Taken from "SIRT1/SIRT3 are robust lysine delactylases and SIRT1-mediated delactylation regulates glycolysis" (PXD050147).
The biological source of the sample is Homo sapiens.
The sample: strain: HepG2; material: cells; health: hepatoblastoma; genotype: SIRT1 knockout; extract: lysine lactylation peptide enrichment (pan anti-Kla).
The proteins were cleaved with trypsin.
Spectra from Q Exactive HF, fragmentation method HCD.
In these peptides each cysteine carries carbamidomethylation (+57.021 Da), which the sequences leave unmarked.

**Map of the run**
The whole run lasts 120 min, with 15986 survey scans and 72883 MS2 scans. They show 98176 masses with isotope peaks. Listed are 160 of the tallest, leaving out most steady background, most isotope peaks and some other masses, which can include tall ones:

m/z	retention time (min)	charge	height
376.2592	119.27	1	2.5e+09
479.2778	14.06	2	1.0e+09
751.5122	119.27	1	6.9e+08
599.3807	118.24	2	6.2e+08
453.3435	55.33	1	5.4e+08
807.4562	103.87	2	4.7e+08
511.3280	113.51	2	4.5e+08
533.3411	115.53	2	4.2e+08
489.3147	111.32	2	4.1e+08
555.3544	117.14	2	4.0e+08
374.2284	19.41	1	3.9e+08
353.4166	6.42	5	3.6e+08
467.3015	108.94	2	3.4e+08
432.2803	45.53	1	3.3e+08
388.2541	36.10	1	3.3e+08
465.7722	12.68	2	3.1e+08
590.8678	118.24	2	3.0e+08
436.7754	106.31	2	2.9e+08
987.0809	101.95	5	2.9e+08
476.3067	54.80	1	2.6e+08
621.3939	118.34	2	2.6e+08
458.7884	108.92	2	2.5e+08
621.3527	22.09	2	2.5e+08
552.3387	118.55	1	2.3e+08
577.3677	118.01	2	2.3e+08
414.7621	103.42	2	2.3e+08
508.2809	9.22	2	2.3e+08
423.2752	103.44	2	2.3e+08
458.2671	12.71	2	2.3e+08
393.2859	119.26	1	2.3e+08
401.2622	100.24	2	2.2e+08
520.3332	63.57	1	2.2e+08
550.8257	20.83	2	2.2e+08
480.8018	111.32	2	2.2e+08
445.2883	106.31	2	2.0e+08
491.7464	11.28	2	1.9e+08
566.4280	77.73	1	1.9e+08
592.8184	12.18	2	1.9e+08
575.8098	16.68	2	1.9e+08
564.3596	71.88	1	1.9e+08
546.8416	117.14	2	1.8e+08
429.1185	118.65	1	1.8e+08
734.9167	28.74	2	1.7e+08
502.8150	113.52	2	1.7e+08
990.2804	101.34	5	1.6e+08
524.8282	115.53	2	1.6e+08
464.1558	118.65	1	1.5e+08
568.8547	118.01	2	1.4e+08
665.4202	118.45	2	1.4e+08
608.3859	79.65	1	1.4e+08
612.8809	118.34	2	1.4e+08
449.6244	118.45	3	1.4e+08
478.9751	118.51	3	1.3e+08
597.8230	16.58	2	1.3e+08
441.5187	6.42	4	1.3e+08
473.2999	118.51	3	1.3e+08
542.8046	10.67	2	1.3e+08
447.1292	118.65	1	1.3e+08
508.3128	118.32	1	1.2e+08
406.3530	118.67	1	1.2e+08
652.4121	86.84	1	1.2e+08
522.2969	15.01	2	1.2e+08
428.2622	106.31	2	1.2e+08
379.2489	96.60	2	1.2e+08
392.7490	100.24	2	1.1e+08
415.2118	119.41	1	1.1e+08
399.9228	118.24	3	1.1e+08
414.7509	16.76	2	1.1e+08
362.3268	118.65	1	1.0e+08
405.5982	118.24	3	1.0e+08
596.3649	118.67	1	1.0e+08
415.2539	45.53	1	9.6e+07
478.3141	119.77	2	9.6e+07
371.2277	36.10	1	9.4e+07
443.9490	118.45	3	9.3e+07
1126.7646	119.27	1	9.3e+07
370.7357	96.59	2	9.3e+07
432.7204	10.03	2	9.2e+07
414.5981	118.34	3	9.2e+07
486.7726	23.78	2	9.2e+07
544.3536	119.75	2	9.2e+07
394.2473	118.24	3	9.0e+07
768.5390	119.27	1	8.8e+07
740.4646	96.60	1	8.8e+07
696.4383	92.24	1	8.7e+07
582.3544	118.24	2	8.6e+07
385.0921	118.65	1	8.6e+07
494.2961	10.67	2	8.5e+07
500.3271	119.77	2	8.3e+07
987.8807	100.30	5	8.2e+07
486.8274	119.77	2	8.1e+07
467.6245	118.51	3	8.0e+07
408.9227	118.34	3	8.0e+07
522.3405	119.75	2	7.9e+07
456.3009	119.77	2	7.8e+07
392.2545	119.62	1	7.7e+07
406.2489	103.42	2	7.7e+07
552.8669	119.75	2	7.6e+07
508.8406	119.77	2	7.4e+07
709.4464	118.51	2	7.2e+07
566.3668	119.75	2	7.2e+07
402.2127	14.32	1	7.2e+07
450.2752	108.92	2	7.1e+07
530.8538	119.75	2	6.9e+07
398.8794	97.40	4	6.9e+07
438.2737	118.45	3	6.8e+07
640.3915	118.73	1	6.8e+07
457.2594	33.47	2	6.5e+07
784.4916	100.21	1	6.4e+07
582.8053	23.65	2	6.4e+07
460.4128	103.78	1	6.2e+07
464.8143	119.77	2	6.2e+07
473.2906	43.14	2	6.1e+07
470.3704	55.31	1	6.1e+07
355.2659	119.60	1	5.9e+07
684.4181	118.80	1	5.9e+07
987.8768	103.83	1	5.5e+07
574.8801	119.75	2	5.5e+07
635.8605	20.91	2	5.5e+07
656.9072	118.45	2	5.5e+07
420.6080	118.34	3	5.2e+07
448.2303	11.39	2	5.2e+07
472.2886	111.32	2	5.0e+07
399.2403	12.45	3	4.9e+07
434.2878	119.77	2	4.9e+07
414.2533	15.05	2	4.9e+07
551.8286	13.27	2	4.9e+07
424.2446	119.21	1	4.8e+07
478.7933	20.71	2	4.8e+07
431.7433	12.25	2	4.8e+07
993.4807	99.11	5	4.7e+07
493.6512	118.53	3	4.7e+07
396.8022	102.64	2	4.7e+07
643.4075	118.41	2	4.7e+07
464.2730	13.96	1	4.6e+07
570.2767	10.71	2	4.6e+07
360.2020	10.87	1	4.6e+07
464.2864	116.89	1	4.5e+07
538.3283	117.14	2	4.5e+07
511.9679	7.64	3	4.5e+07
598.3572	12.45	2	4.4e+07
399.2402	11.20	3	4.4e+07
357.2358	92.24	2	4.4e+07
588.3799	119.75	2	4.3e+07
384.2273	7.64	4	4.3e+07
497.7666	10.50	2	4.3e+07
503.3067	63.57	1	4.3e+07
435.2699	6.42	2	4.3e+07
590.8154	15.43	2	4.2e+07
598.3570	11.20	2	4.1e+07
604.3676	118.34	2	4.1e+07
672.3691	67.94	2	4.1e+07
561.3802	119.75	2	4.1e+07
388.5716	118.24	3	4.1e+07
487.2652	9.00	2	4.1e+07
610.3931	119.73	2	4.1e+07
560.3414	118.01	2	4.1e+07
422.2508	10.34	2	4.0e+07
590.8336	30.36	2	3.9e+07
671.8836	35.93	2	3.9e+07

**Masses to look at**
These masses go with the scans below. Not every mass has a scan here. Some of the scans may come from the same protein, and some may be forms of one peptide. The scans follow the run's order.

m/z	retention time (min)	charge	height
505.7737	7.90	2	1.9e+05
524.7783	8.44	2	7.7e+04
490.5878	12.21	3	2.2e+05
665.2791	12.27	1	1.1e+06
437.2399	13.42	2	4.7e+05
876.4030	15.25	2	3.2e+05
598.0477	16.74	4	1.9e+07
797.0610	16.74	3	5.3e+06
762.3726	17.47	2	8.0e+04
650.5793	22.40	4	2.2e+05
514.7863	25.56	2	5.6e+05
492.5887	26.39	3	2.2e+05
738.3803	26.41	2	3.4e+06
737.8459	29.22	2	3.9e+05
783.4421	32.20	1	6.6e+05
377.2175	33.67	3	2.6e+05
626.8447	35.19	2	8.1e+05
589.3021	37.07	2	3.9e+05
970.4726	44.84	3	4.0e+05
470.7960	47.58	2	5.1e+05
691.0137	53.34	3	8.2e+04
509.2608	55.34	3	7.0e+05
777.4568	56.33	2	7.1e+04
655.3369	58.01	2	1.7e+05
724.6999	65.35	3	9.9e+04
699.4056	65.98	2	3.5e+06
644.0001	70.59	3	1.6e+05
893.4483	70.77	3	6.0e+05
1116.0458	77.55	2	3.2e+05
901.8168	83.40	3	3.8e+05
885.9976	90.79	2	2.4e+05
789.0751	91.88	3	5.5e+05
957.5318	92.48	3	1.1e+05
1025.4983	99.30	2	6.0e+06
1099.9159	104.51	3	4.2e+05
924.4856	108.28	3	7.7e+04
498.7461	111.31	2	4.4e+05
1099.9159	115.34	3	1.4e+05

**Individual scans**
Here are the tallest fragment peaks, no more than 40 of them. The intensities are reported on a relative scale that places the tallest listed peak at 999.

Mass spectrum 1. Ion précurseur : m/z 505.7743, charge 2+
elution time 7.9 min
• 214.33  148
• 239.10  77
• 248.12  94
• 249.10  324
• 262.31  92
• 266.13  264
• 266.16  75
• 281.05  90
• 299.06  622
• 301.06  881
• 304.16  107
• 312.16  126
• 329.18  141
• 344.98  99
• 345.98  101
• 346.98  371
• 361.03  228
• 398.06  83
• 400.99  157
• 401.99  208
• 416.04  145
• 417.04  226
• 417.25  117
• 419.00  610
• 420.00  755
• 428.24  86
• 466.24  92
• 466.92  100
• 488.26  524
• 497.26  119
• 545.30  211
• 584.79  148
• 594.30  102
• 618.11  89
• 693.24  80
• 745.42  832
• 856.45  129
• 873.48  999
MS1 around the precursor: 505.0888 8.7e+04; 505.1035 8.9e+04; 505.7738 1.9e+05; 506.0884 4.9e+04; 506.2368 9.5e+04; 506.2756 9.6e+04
Ions assigned:
304.16	y2
417.25	y3
545.30	y4
745.42	y5
873.48	y6
266.13	b2
466.24	b3
594.30	b4
856.45	y6-NH3
428.24	y6-H2O²⁺
248.12	b2-H2O
249.10	b2-NH3
497.26	precursor-NH3²⁺
Assignment: HQK(+72.02)QLER (prob. 75%)
Protein: Ezrin (EZR, P15311) (or a close relative), if the peptide is right

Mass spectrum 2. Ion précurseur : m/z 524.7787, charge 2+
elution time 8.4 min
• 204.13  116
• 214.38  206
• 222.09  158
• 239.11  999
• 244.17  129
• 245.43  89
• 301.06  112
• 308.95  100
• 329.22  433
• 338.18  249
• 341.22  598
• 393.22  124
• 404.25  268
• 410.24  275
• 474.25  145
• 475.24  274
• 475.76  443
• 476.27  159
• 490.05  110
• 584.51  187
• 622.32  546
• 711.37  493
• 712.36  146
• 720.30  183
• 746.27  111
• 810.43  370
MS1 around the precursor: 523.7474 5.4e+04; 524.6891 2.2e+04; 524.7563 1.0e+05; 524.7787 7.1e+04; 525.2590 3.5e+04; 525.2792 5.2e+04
Ions assigned:
204.13	y2
404.25	y3
711.37	y6
810.43	y7
474.25	y8²⁺
239.11	b2
338.18	b3
Assignment: THVGSYK(+72.02)GK (prob. 85%)
Protein: G-rich sequence factor 1 (GRSF1, Q12849)

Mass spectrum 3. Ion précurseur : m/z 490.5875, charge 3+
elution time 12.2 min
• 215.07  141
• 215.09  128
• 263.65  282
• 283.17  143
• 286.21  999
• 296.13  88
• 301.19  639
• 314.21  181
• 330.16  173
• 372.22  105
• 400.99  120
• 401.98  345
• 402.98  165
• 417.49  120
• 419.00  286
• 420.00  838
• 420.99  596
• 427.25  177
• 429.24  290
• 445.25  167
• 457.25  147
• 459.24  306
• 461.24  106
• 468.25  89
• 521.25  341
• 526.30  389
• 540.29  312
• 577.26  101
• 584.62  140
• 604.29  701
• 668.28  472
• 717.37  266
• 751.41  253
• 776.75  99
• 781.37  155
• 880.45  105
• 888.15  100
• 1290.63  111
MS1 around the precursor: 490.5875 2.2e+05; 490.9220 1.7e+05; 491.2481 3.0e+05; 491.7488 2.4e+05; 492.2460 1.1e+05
Ions assigned:
301.19	y3
372.22	y4
526.30	y6
263.65	y6²⁺
330.16	b2
283.17	y3-H2O
Assignment: K(+72.02)EVKEEEPGAPGK (prob. 85%)
Protein: DNA ligase 1 (LIG1, P18858)

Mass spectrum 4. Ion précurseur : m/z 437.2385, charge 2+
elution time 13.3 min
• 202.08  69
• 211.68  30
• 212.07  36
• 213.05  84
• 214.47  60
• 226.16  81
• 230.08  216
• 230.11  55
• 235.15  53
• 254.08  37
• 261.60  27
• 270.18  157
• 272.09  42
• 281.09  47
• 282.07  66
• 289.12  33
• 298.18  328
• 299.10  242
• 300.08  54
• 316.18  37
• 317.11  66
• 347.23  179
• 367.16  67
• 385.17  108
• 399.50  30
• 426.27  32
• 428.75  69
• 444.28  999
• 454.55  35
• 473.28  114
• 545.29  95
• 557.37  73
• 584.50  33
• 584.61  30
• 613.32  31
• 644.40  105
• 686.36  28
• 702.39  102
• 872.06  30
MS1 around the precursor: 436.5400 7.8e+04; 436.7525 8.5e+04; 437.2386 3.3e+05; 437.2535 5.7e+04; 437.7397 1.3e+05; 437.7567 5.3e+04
Ions assigned:
347.23	y2
444.28	y3
557.37	y4
644.40	y5
230.08	b2
317.11	b3
212.07	b2-H2O
213.05	b2-NH3
299.10	b3-H2O
300.08	b3-NH3
202.08	a2
289.12	a3
270.18	internal PK(+72.02)-CO
298.18	internal PK(+72.02)
Assignment: DNSLPK(+72.02)K (prob. 70%) / DNSLPKK(+72.02) (prob. 20%)
Protein: Zinc finger protein 148 (ZNF148, Q9UQR1)

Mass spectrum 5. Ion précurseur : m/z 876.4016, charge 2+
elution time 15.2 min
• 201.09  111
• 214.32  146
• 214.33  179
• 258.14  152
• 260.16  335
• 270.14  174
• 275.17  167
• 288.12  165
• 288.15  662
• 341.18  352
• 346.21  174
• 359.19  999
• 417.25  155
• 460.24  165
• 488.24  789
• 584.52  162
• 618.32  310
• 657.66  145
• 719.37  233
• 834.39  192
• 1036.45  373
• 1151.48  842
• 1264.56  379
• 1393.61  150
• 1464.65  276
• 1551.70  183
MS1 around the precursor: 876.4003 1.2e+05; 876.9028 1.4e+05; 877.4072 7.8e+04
Ions assigned:
275.17	y2
346.21	y3
417.25	y4
618.32	y7
719.37	y8
834.39	y9
1036.45	y11
1151.48	y12
1264.56	y13
1393.61	y14
1464.65	y15
1551.70	y16
288.15	b2
359.19	b3
488.24	b4
258.14	y2-NH3
270.14	b2-H2O
341.18	b3-H2O
260.16	a2
201.09	internal AE
Assignment: K(+72.02)SAEIDSDDTGGSAAQK (prob. 75%)
Protein: Kinesin-1 heavy chain (KIF5B, P33176), if the peptide is right

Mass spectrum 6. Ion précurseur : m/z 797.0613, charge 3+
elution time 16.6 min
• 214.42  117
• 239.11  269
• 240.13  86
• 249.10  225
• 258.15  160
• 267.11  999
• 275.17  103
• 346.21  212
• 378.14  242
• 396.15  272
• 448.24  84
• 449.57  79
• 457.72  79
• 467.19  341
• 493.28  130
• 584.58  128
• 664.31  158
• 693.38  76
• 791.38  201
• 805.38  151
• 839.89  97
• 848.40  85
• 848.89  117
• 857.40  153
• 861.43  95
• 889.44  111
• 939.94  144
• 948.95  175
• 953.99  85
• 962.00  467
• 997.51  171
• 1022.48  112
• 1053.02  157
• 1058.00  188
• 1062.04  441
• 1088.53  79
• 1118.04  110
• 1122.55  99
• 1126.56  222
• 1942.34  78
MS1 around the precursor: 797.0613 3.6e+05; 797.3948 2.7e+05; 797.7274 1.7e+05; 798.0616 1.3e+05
Ions assigned:
275.17	y2
346.21	y3
493.28	y4
693.38	y5
962.00	y17²⁺
997.51	y18²⁺
1062.04	y19²⁺
1126.56	y20²⁺
267.11	b2
396.15	b3
467.19	b4
457.72	b8²⁺
664.31	b12²⁺
805.38	b15²⁺
848.89	b16²⁺
948.95	b17²⁺
1022.48	b18²⁺
1058.00	b19²⁺
258.15	y2-NH3
1053.02	y19-H2O²⁺
1118.04	y20-NH3²⁺
249.10	b2-H2O
378.14	b3-H2O
839.89	b16-H2O²⁺
939.94	b17-H2O²⁺
239.11	a2
791.38	precursor-NH3³⁺
448.24	internal PGHR
Assignment: HEEAPGHRPTTNPNASK(+72.02)FAQK (prob. 75%)
Protein: Cysteine and glycine-rich protein 1 (CSRP1, P21291), if the peptide is right

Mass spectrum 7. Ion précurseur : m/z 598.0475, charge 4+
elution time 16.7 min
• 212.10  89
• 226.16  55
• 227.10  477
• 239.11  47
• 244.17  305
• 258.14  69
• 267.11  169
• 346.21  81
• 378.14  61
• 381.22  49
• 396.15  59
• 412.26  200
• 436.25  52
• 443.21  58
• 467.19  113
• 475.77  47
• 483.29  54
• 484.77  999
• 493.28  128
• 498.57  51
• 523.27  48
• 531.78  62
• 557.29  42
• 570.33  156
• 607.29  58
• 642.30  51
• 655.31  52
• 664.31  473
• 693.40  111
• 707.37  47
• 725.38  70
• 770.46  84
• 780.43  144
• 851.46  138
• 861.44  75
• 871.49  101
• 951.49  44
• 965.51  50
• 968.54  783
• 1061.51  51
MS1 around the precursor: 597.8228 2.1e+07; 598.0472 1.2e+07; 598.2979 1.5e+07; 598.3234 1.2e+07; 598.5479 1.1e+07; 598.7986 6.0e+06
Ions assigned:
346.21	y3
493.28	y4
693.40	y5
780.43	y6
851.46	y7
965.51	y8
531.78	y9²⁺
267.11	b2
396.15	b3
467.19	b4
607.29	b11²⁺
664.31	b12²⁺
443.21	b12³⁺
258.14	y2-NH3
523.27	y9-NH3²⁺
378.14	b3-H2O
655.31	b12-H2O²⁺
239.11	a2
Assignment: HEEAPGHRPTTNPNASK(+72.02)FAQK (prob. 75%)
Protein: Cysteine and glycine-rich protein 1 (CSRP1, P21291), if the peptide is right

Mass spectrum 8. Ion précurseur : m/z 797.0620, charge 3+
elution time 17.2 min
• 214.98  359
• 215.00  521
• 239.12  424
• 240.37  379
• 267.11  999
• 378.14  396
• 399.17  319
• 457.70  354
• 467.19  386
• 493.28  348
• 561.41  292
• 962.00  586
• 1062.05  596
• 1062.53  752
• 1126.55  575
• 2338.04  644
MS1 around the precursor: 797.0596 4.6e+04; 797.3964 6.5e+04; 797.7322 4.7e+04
Ions assigned: none
Assignment: unidentified

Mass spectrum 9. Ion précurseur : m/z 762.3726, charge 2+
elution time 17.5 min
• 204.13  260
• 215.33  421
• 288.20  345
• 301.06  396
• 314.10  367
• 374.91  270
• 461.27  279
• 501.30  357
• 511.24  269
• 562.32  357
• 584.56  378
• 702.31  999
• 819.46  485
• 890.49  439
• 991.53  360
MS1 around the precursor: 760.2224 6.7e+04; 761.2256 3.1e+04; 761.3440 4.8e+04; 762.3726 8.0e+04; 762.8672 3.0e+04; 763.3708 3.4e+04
Ions assigned:
204.13	y2
461.27	y5
562.32	y6
819.46	y8
890.49	y9
991.53	y10
314.10	b3-H2O
Assignment: DSEGSGTAGK(+72.02)TGSLGK (prob. 40%)
Protein: Intersectin-1 (ITSN1, Q15811), if the peptide is right

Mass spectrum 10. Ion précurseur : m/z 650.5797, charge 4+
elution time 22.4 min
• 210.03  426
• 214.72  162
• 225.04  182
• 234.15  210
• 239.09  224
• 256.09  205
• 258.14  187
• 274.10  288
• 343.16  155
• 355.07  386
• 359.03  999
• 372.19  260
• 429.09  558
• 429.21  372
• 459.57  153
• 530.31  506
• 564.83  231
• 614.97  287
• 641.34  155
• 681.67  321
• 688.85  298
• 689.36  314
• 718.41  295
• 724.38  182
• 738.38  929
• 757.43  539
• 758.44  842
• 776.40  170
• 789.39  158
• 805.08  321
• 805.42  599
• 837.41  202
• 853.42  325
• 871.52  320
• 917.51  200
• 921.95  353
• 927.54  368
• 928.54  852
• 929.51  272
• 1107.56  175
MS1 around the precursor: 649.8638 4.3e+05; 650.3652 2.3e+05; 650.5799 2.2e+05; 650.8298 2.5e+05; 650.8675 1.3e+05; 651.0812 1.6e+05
Ions assigned:
234.15	y2
688.85	y13²⁺
459.57	y13³⁺
724.38	y14²⁺
853.42	y16²⁺
921.95	y17²⁺
614.97	y17³⁺
681.67	y18³⁺
738.38	y20³⁺
805.08	y22³⁺
274.10	b3
789.39	b22³⁺
256.09	b3-H2O
258.14	internal SLG
689.36	y13²⁺ M+1
805.42	y22³⁺ M+1
Assignment: GESLGIK(+72.02)HEEAPGHRPTTNPNASK (prob. 35%)
Protein: Cysteine and glycine-rich protein 1 (CSRP1, P21291), if the peptide is right

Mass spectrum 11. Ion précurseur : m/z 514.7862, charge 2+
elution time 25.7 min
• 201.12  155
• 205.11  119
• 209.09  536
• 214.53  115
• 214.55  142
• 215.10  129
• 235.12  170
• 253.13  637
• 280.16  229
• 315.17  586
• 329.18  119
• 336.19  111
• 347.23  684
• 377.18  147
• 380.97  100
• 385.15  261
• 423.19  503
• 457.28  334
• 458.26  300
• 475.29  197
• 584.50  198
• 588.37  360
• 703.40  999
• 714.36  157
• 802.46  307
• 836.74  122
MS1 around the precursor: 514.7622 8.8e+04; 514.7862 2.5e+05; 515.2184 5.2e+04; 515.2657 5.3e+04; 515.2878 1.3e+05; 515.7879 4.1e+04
Ions assigned:
347.23	y2
475.29	y3
588.37	y4
703.40	y5
802.46	y6
457.28	y3-H2O
458.26	y3-NH3
209.09	b2-H2O
423.19	b4-H2O
215.10	internal VD
329.18	internal QK(+72.02)
Assignment: EPVDLQK(+72.02)K (prob. 70%) / EPVDLQKK(+72.02) (prob. 20%)
Protein: Zinc finger protein 148 (ZNF148, Q9UQR1)

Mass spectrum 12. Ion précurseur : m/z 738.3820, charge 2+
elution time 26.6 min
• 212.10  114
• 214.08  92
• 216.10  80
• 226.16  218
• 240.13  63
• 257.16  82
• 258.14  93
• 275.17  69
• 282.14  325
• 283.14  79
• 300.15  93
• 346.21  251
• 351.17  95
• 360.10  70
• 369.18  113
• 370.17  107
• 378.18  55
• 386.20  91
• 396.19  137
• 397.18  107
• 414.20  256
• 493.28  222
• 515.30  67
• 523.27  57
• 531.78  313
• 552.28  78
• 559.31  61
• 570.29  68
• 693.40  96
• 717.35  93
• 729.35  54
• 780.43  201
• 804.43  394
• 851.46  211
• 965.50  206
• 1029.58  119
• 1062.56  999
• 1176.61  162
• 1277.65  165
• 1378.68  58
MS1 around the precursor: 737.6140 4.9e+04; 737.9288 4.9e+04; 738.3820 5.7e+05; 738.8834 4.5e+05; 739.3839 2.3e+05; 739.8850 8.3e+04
Ions assigned:
275.17	y2
346.21	y3
493.28	y4
693.40	y5
780.43	y6
851.46	y7
965.50	y8
1062.56	y9
531.78	y9²⁺
1176.61	y10
1277.65	y11
1378.68	y12
300.15	b3
414.20	b4
257.16	y2-H2O
258.14	y2-NH3
523.27	y9-NH3²⁺
282.14	b3-H2O
396.19	b4-H2O
397.18	b4-NH3
386.20	a4
212.10	internal NP
216.10	internal TN
283.14	internal PNA
370.17	internal PNAS
570.29	internal PNASK(+72.02)
717.35	internal PNASK(+72.02)F
Assignment: PTTNPNASK(+72.02)FAQK (prob. 90%)
Protein: Cysteine and glycine-rich protein 1 (CSRP1, P21291)

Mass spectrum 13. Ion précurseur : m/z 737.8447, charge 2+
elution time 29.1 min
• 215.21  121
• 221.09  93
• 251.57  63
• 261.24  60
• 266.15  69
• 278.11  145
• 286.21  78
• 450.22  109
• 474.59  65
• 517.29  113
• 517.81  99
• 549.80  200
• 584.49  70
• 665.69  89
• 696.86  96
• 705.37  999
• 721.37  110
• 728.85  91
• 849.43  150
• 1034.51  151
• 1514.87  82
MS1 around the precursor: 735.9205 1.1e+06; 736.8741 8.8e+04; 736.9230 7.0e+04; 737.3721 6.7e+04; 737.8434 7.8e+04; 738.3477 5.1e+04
Ions assigned:
450.22	y4
721.37	y7
849.43	y9
1034.51	y11
221.09	b2
278.11	b3
Assignment: GYGYGQGAGTLSTDK (prob. 90%)
Protein: Cysteine and glycine-rich protein 1 (CSRP1, P21291)

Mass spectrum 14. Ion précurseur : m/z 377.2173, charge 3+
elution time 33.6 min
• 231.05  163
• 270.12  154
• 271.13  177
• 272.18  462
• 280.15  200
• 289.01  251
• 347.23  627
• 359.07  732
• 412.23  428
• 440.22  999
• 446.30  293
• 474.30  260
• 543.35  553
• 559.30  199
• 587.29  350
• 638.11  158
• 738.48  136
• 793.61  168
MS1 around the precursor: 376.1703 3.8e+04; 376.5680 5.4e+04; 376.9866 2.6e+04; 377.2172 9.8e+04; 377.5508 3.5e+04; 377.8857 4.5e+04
Ions assigned:
347.23	y2
446.30	y3
543.35	y4
272.18	y4²⁺
440.22	b4
587.29	b5
412.23	a4
559.30	a5
Assignment: DRPAFPVK(+72.02)K (prob. 75%) / DRPAFPVKK(+72.02) (prob. 15%)
Protein: Chromatin assembly factor 1 subunit A (CHAF1A, Q13111)

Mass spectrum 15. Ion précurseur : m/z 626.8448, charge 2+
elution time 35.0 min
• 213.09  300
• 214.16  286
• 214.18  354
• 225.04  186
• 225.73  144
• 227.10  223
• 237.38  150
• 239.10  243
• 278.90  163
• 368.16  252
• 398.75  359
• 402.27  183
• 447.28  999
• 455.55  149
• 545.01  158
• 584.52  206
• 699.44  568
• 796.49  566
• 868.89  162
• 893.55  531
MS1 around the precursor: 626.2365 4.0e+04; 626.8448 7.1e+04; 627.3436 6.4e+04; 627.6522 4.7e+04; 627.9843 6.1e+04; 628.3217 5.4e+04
Ions assigned:
402.27	y4
699.44	y6
796.49	y7
398.75	y7²⁺
893.55	y8
447.28	y8²⁺
213.09	b2-H2O
227.10	internal EP
Assignment: ETEPPPK(+72.02)AALK (prob. 40%)
Protein: DNA ligase 1 (LIG1, P18858), if the peptide is right

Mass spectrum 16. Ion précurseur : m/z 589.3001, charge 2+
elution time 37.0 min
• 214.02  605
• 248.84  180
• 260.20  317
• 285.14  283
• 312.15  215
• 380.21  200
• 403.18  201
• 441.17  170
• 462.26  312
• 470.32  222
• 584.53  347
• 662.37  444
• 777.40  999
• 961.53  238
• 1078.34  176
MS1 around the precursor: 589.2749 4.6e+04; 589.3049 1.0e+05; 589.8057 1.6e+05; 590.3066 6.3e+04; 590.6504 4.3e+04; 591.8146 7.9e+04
Ions assigned:
260.20	y2
462.26	y4
662.37	y5
777.40	y6
403.18	internal DK(+72.02)S
Assignment: ESALDK(+72.02)SDLK (prob. 90%)
Protein: Zinc finger protein 148 (ZNF148, Q9UQR1)

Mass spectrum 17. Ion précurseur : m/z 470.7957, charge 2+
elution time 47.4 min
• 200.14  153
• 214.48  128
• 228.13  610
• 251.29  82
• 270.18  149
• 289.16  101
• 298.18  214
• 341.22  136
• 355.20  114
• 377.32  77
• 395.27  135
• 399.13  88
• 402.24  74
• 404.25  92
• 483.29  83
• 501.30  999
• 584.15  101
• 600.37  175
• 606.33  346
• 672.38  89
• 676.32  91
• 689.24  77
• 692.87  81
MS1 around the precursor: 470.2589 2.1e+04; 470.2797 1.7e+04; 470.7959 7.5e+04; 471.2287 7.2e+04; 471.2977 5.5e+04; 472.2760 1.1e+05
Ions assigned:
404.25	y3
501.30	y4
600.37	y5
228.13	b2
341.22	b3
200.14	a2
270.18	internal PK(+72.02)-CO
298.18	internal PK(+72.02)
355.20	internal PK(+72.02)G
Assignment: LNLVPK(+72.02)GK (prob. 85%)
Protein: Chromatin assembly factor 1 subunit A (CHAF1A, Q13111)

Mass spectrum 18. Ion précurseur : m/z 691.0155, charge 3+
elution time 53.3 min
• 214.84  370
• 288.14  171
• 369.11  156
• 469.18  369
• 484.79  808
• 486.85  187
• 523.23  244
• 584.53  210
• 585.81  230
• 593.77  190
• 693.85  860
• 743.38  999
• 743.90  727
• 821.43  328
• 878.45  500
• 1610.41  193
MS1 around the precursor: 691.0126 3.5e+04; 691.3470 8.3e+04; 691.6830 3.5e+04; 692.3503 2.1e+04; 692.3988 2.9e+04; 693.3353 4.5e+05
Ions assigned:
484.79	y8²⁺
585.81	y10²⁺
693.85	y12²⁺
743.38	y13²⁺
821.43	y15²⁺
878.45	y16²⁺
469.18	b4-H2O
288.14	a2
Assignment: EWNGVVSESDSPVK(+72.02)RPGR (prob. 35%)
Protein: DNA ligase 1 (LIG1, P18858), if the peptide is right

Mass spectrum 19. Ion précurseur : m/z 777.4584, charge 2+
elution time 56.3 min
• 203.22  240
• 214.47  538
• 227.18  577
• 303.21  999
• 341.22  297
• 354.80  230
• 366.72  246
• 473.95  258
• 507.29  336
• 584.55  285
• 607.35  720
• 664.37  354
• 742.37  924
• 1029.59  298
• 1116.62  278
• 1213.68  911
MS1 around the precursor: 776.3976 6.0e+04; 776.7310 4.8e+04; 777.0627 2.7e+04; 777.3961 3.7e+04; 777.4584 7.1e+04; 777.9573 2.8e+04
Ions assigned:
303.21	y2
1213.68	y10
607.35	y10²⁺
664.37	y11²⁺
227.18	b2
341.22	b3
507.29	b5-H2O
Assignment: LLNPSLQK(+72.02)VADKR (prob. 30%)
Protein: Exportin-5 (XPO5, Q9HAV4), if the peptide is right

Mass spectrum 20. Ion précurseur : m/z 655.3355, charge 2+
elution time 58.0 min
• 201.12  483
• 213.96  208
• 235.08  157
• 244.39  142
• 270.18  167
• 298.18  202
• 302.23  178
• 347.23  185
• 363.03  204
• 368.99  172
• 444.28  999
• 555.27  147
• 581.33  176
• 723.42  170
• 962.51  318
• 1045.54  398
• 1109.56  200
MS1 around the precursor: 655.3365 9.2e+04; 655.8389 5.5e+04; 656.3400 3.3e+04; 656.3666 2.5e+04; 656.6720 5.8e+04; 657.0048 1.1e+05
Ions assigned:
347.23	y2
444.28	y3
581.33	y4
962.51	y7
1109.56	y8
555.27	y8²⁺
201.12	b2
1045.54	y8-CH4SO
235.08	internal M(+15.99)S
270.18	internal PK(+72.02)-CO
298.18	internal PK(+72.02)
Assignment: SIM(+15.99)SFFHPK(+72.02)K (prob. 70%)
Protein: DNA ligase 1 (LIG1, P18858), if the peptide is right

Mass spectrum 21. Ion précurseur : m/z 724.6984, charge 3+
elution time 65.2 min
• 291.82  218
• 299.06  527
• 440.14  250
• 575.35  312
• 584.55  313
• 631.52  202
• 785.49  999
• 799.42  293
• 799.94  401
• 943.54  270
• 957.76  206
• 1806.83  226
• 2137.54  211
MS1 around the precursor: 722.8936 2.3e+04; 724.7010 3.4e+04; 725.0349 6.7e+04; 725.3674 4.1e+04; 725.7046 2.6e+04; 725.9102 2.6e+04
Ions assigned:
575.35	y4
785.49	y6
943.54	y8
799.42	y15²⁺
Assignment: EDSGSVPSTGPSQGTPISLK(+72.02)R (prob. 35%)
Protein: Chromatin assembly factor 1 subunit A (CHAF1A, Q13111), if the peptide is right

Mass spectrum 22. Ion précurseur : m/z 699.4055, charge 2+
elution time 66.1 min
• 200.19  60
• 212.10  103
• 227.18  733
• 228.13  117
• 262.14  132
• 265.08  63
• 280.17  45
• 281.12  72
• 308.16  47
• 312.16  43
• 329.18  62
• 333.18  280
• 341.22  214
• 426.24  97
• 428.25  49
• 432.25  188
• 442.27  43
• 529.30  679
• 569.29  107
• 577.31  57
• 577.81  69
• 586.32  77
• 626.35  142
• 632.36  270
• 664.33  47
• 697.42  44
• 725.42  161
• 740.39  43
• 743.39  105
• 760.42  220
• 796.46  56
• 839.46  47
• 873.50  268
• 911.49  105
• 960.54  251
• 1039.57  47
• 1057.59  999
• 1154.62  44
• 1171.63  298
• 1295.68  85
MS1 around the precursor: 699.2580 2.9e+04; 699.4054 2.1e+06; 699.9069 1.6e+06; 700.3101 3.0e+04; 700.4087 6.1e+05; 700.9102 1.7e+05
Ions assigned:
262.14	y2
333.18	y3
432.25	y4
632.36	y5
760.42	y6
873.50	y7
960.54	y8
1057.59	y9
529.30	y9²⁺
1171.63	y10
586.32	y10²⁺
227.18	b2
341.22	b3
626.35	b11²⁺
743.39	y6-NH3
428.25	y7-H2O²⁺
1039.57	y9-H2O
577.31	y10-H2O²⁺
577.81	y10-NH3²⁺
212.10	internal NP
228.13	internal LN
329.18	internal QK(+72.02)
426.24	internal PSLQ
442.27	internal LQK(+72.02)
725.42	internal PSLQK(+72.02)V
Assignment: LLNPSLQK(+72.02)VADK (prob. 75%)
Protein: Exportin-5 (XPO5, Q9HAV4), if the peptide is right

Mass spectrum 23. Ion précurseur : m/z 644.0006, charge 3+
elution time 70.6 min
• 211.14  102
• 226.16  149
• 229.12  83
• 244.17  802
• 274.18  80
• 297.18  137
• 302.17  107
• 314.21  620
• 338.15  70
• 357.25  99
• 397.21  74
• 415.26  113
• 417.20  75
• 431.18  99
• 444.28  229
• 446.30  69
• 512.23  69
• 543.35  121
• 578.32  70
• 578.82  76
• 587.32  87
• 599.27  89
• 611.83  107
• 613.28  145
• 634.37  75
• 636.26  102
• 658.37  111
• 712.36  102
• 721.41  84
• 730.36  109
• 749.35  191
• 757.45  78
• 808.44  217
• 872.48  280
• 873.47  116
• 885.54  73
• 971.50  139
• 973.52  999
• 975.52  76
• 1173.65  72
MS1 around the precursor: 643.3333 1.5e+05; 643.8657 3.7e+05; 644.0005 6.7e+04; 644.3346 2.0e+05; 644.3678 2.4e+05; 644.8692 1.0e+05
Ions assigned:
446.30	y3
274.18	y4²⁺
634.37	y5
721.41	y6
808.44	y7
971.50	y8
636.26	b5
749.35	b6
Assignment: DKNDYLPLYSSSTK(+72.02)VK (prob. 35%)
Protein: Zinc finger protein 148 (ZNF148, Q9UQR1), if the peptide is right

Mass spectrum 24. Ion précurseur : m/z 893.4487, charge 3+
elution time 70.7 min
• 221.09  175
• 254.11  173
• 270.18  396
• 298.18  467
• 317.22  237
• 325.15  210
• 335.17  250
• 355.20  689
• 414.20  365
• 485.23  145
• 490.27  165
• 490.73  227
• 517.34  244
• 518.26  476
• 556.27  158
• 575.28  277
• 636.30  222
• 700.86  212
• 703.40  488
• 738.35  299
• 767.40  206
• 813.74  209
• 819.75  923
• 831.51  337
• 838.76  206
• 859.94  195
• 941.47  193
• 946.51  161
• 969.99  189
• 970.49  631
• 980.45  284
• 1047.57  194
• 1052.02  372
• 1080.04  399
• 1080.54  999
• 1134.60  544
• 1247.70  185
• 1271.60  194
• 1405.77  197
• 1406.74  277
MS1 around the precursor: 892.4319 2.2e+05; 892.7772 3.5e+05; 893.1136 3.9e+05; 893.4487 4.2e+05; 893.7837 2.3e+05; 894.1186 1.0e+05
Ions assigned:
317.22	y3
517.34	y5
703.40	y7
946.51	y9
1047.57	y10
1134.60	y11
1247.70	y12
1405.77	y14
767.40	y16²⁺
859.94	y18²⁺
941.47	y19²⁺
969.99	y20²⁺
1080.04	y22²⁺
221.09	b2
518.26	b4
575.28	b5
738.35	b6
490.27	a4
355.20	internal GPK(+72.02)
970.49	y20²⁺ M+1
1080.54	y22²⁺ M+1
Assignment: YGPK(+72.02)GYGYGQGAGTLSTDKGESLGIK as its M+2 isotope (prob. 90%)
Protein: Cysteine and glycine-rich protein 1 (CSRP1, P21291)

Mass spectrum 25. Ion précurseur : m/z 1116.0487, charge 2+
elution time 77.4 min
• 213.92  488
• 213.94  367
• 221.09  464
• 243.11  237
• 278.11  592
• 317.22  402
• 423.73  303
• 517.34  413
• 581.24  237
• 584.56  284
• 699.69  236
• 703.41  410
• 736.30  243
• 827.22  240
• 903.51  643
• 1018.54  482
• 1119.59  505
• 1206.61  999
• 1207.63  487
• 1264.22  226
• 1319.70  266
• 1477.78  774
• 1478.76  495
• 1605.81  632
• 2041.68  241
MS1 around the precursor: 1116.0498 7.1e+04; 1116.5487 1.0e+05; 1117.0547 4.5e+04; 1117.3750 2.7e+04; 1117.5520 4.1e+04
Against scan 13, the neutral mass is about 756.41 Da heavier. Recurring here: scan 13's b2 and b3. Moved by the same mass: scan 13's y4 to 1206.61 (y11 here), y7 to 1477.78 (y14 here), y9 to 1605.81 (y16 here).
Ions assigned:
317.22	y3
517.34	y5
703.41	y7
903.51	y8
1018.54	y9
1119.59	y10
1206.61	y11
1319.70	y12
1477.78	y14
1605.81	y16
221.09	b2
278.11	b3
736.30	b8-H2O
243.11	internal GQG
Assignment: GYGYGQGAGTLSTDK(+72.02)GESLGIK (prob. 75%)
Protein: Cysteine and glycine-rich protein 1 (CSRP1, P21291), if the peptide is right

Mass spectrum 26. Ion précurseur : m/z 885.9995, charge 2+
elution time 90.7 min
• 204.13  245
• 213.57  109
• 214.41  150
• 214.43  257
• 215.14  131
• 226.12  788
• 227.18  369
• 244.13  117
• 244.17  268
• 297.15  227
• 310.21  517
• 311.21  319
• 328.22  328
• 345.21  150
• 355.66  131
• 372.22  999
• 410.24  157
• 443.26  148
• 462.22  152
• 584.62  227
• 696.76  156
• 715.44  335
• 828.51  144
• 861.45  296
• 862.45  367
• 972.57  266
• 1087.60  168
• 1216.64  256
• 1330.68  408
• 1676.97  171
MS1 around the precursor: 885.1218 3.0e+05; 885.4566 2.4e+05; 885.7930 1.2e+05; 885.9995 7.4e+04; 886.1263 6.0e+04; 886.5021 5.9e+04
Ions assigned:
244.17	y2
345.21	y3
715.44	y6
828.51	y7
972.57	y9
1087.60	y10
1216.64	y11
1330.68	y12
227.18	b2
328.22	b3
310.21	b3-H2O
Assignment: ILTINEDGSLGLK(+72.02)TPK (prob. 90%)
Protein: Zinc finger protein 148 (ZNF148, Q9UQR1)

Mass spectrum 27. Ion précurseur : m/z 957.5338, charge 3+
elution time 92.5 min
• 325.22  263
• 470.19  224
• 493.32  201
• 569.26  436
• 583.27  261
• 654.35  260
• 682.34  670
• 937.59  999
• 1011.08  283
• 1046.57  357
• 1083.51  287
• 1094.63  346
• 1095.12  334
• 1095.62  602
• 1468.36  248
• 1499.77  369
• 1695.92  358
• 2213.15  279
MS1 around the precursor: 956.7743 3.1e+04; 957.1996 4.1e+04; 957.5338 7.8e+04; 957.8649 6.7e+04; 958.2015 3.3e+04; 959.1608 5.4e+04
Ions assigned:
937.59	y8
1695.92	y16
1094.63	y21²⁺
583.27	b5
682.34	b6
1046.57	b10
654.35	a6
325.22	internal PVK
470.19	internal PENE
493.32	internal PAPVK
569.26	internal PENEV
Assignment: IPENEVPAPVKPVTDSTSAPAPK(+72.02)LALR as its M+1 isotope (prob. 40%)
Protein: Intersectin-1 (ITSN1, Q15811), if the peptide is right

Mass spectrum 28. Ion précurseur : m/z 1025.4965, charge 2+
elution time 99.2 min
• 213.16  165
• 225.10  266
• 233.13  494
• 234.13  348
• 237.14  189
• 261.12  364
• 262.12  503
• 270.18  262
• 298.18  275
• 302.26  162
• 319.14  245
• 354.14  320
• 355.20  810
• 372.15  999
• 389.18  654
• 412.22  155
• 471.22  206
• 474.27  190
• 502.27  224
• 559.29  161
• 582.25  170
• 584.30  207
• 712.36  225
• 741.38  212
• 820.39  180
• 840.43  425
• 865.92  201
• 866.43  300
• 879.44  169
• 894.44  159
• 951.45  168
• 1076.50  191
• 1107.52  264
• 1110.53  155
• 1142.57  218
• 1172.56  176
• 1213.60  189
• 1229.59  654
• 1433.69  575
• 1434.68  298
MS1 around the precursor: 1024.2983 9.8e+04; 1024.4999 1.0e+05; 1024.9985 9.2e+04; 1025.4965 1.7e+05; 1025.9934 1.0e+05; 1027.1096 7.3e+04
Ions assigned:
372.15	y3
471.22	y4
584.30	y5
712.36	y7
840.43	y9
1172.56	y12
1229.59	y13
1433.69	y15
865.92	y17²⁺
894.44	y18²⁺
262.12	b2
319.14	b3
820.39	b7
354.14	y3-H2O
951.45	y10-NH3
234.13	a2
213.16	internal LV
225.10	internal HS
237.14	internal VH
270.18	internal PK(+72.02)-CO
298.18	internal PK(+72.02)
355.20	internal GPK(+72.02)
412.22	internal GPK(+72.02)G
502.27	internal FGPK(+72.02)
559.29	internal PK(+72.02)GFG
866.43	y17²⁺ M+1
Assignment: NFGPK(+72.02)GFGFGQGAGALVHSE as its M+1 isotope (prob. 90%)
Protein: Cysteine and glycine-rich protein 1 (CSRP1, P21291)

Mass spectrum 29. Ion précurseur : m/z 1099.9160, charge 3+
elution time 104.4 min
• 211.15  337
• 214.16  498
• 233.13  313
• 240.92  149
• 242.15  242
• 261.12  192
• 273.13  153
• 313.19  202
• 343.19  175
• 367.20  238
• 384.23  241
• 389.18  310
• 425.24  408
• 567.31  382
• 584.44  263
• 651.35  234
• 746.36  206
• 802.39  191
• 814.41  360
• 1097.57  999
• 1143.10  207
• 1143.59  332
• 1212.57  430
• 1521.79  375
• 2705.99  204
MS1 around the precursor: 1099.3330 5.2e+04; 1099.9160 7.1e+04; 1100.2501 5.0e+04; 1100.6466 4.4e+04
Ions assigned:
651.35	y6
814.41	y7
1097.57	y10
1212.57	y11
1521.79	y14
1143.10	y21²⁺
242.15	b2
313.19	b3
384.23	b4
367.20	b4-NH3
567.31	b5-NH3
214.16	a2
211.15	internal IP
425.24	internal PLVD
Assignment: QIAAK(+72.02)IDSIPHLNNSTPLVDPSVYGYGVQK as its M+1 isotope (prob. 40%)
Protein: Far upstream element-binding protein 3 (FUBP3, Q96I24), if the peptide is right

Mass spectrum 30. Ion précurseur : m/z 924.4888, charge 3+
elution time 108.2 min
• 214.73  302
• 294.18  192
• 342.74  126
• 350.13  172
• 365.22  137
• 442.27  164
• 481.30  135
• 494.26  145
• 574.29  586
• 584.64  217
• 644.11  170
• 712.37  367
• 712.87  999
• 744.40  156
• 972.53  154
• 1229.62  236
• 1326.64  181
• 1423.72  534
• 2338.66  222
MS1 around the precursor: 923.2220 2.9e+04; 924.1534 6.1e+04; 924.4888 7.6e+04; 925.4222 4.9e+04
Ions assigned:
574.29	y5
744.40	y7
1229.62	y11
1423.72	y13
712.37	y13²⁺
442.27	b3
294.18	internal VPP
350.13	internal SFD
365.22	internal PPVA
712.87	y13²⁺ M+1
Assignment: LQK(+72.02)AQSFDVASVPPVAEWAVPQSSR as its M+2 isotope (prob. 40%)
Protein: Intersectin-1 (ITSN1, Q15811), if the peptide is right

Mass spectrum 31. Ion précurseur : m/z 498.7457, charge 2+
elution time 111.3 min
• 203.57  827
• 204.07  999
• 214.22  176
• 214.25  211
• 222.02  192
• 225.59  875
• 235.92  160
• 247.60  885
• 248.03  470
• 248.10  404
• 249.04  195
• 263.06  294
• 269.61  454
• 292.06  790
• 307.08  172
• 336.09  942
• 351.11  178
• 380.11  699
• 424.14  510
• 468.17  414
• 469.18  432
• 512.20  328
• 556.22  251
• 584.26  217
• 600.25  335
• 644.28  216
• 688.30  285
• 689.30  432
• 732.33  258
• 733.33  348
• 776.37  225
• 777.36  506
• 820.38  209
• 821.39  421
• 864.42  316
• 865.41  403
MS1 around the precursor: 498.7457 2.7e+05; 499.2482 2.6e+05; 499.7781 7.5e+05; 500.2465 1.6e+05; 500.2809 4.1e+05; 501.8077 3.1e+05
Ions assigned: none
Assignment: not identified

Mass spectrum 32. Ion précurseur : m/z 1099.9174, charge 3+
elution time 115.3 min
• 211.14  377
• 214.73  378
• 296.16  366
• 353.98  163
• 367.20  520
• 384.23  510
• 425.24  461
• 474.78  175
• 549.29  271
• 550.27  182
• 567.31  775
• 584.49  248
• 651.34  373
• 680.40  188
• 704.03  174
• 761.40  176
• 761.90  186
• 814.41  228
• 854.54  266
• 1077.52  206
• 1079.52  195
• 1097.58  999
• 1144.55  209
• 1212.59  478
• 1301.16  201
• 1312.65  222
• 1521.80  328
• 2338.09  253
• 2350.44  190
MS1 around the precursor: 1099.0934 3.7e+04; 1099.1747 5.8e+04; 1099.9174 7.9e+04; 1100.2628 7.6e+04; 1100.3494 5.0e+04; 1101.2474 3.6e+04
Ions assigned:
651.34	y6
814.41	y7
1097.58	y10
549.29	y10²⁺
1212.59	y11
1521.80	y14
761.40	y14²⁺
384.23	b4
296.16	b3-NH3
367.20	b4-NH3
567.31	b5-NH3
680.40	b6-NH3
211.14	internal IP
425.24	internal PLVD
761.90	y14²⁺ M+1
Assignment: QIAAK(+72.02)IDSIPHLNNSTPLVDPSVYGYGVQK as its M+1 isotope (prob. 30%)
Protein: Far upstream element-binding protein 3 (FUBP3, Q96I24), if the peptide is right

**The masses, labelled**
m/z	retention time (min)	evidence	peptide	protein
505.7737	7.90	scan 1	HQK(+72.02)QLER (uncertain)	EZR (or a close relative), if the peptide is right
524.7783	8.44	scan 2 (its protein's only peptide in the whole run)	THVGSYK(+72.02)GK	GRSF1 (rests on one peptide)
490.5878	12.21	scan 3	K(+72.02)EVKEEEPGAPGK	LIG1
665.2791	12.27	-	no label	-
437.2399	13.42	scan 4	DNSLPK(+72.02)K (site uncertain)	ZNF148
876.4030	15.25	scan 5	K(+72.02)SAEIDSDDTGGSAAQK (uncertain)	KIF5B, if the peptide is right
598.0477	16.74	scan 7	HEEAPGHRPTTNPNASK(+72.02)FAQK (uncertain)	CSRP1, if the peptide is right
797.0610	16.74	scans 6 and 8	HEEAPGHRPTTNPNASK(+72.02)FAQK (uncertain)	CSRP1, if the peptide is right
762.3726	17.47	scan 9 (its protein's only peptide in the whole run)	DSEGSGTAGK(+72.02)TGSLGK (only a guess)	ITSN1, if the peptide is right (rests on one peptide)
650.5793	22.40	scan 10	GESLGIK(+72.02)HEEAPGHRPTTNPNASK (only a guess)	CSRP1, if the peptide is right
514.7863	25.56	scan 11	EPVDLQK(+72.02)K (site uncertain)	ZNF148
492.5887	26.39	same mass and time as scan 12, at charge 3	PTTNPNASK(+72.02)FAQK	CSRP1
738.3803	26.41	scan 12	PTTNPNASK(+72.02)FAQK	CSRP1
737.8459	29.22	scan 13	GYGYGQGAGTLSTDK	CSRP1
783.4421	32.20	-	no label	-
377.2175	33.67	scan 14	DRPAFPVK(+72.02)K (site uncertain)	CHAF1A
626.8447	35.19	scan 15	ETEPPPK(+72.02)AALK (only a guess)	LIG1, if the peptide is right
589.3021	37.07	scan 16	ESALDK(+72.02)SDLK	ZNF148
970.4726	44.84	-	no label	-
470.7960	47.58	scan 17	LNLVPK(+72.02)GK	CHAF1A
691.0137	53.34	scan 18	EWNGVVSESDSPVK(+72.02)RPGR (only a guess)	LIG1, if the peptide is right
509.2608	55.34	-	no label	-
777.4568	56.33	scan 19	LLNPSLQK(+72.02)VADKR (only a guess)	XPO5, if the peptide is right
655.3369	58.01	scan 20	SIM(+15.99)SFFHPK(+72.02)K (uncertain)	LIG1, if the peptide is right
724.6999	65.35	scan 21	EDSGSVPSTGPSQGTPISLK(+72.02)R (only a guess)	CHAF1A, if the peptide is right
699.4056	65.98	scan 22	LLNPSLQK(+72.02)VADK (uncertain)	XPO5, if the peptide is right
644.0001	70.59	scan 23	DKNDYLPLYSSSTK(+72.02)VK (only a guess)	ZNF148, if the peptide is right
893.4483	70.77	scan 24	YGPK(+72.02)GYGYGQGAGTLSTDKGESLGIK as its M+2 isotope	CSRP1
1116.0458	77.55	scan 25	GYGYGQGAGTLSTDK(+72.02)GESLGIK (uncertain)	CSRP1, if the peptide is right
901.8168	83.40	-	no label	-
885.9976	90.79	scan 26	ILTINEDGSLGLK(+72.02)TPK	ZNF148
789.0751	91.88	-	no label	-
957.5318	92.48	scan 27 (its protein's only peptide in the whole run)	IPENEVPAPVKPVTDSTSAPAPK(+72.02)LALR as its M+1 isotope (only a guess)	ITSN1, if the peptide is right (rests on one peptide)
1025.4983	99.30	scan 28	NFGPK(+72.02)GFGFGQGAGALVHSE as its M+1 isotope	CSRP1
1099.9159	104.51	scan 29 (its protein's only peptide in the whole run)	QIAAK(+72.02)IDSIPHLNNSTPLVDPSVYGYGVQK as its M+1 isotope (only a guess)	FUBP3, if the peptide is right (rests on one peptide)
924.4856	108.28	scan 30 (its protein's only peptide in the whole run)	LQK(+72.02)AQSFDVASVPPVAEWAVPQSSR as its M+2 isotope (only a guess)	ITSN1, if the peptide is right (rests on one peptide)
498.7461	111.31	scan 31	no label	-
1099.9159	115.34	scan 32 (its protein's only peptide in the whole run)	QIAAK(+72.02)IDSIPHLNNSTPLVDPSVYGYGVQK as its M+1 isotope (only a guess)	FUBP3, if the peptide is right (rests on one peptide)

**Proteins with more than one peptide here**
- Scans 4, 11, 16 and 26: 4 peptides of Zinc finger protein 148 (ZNF148, Q9UQR1). These scans cover residues 136-143, 154-169, 309-315 and 330-339 of its 794 residues. Scan 23 may belong here too.
- Scans 12, 13, 24 and 28: 4 peptides of Cysteine and glycine-rich protein 1 (CSRP1, P21291). These scans cover residues 66-91, 100-112 and 174-193 of its 193 residues. Scans 6, 7, 10 and 25 may belong here too.
- Scans 14 and 17: 2 peptides of Chromatin assembly factor 1 subunit A (CHAF1A, Q13111). These scans cover residues 23-31 and 42-49 of its 956 residues. Scan 21 may belong here too.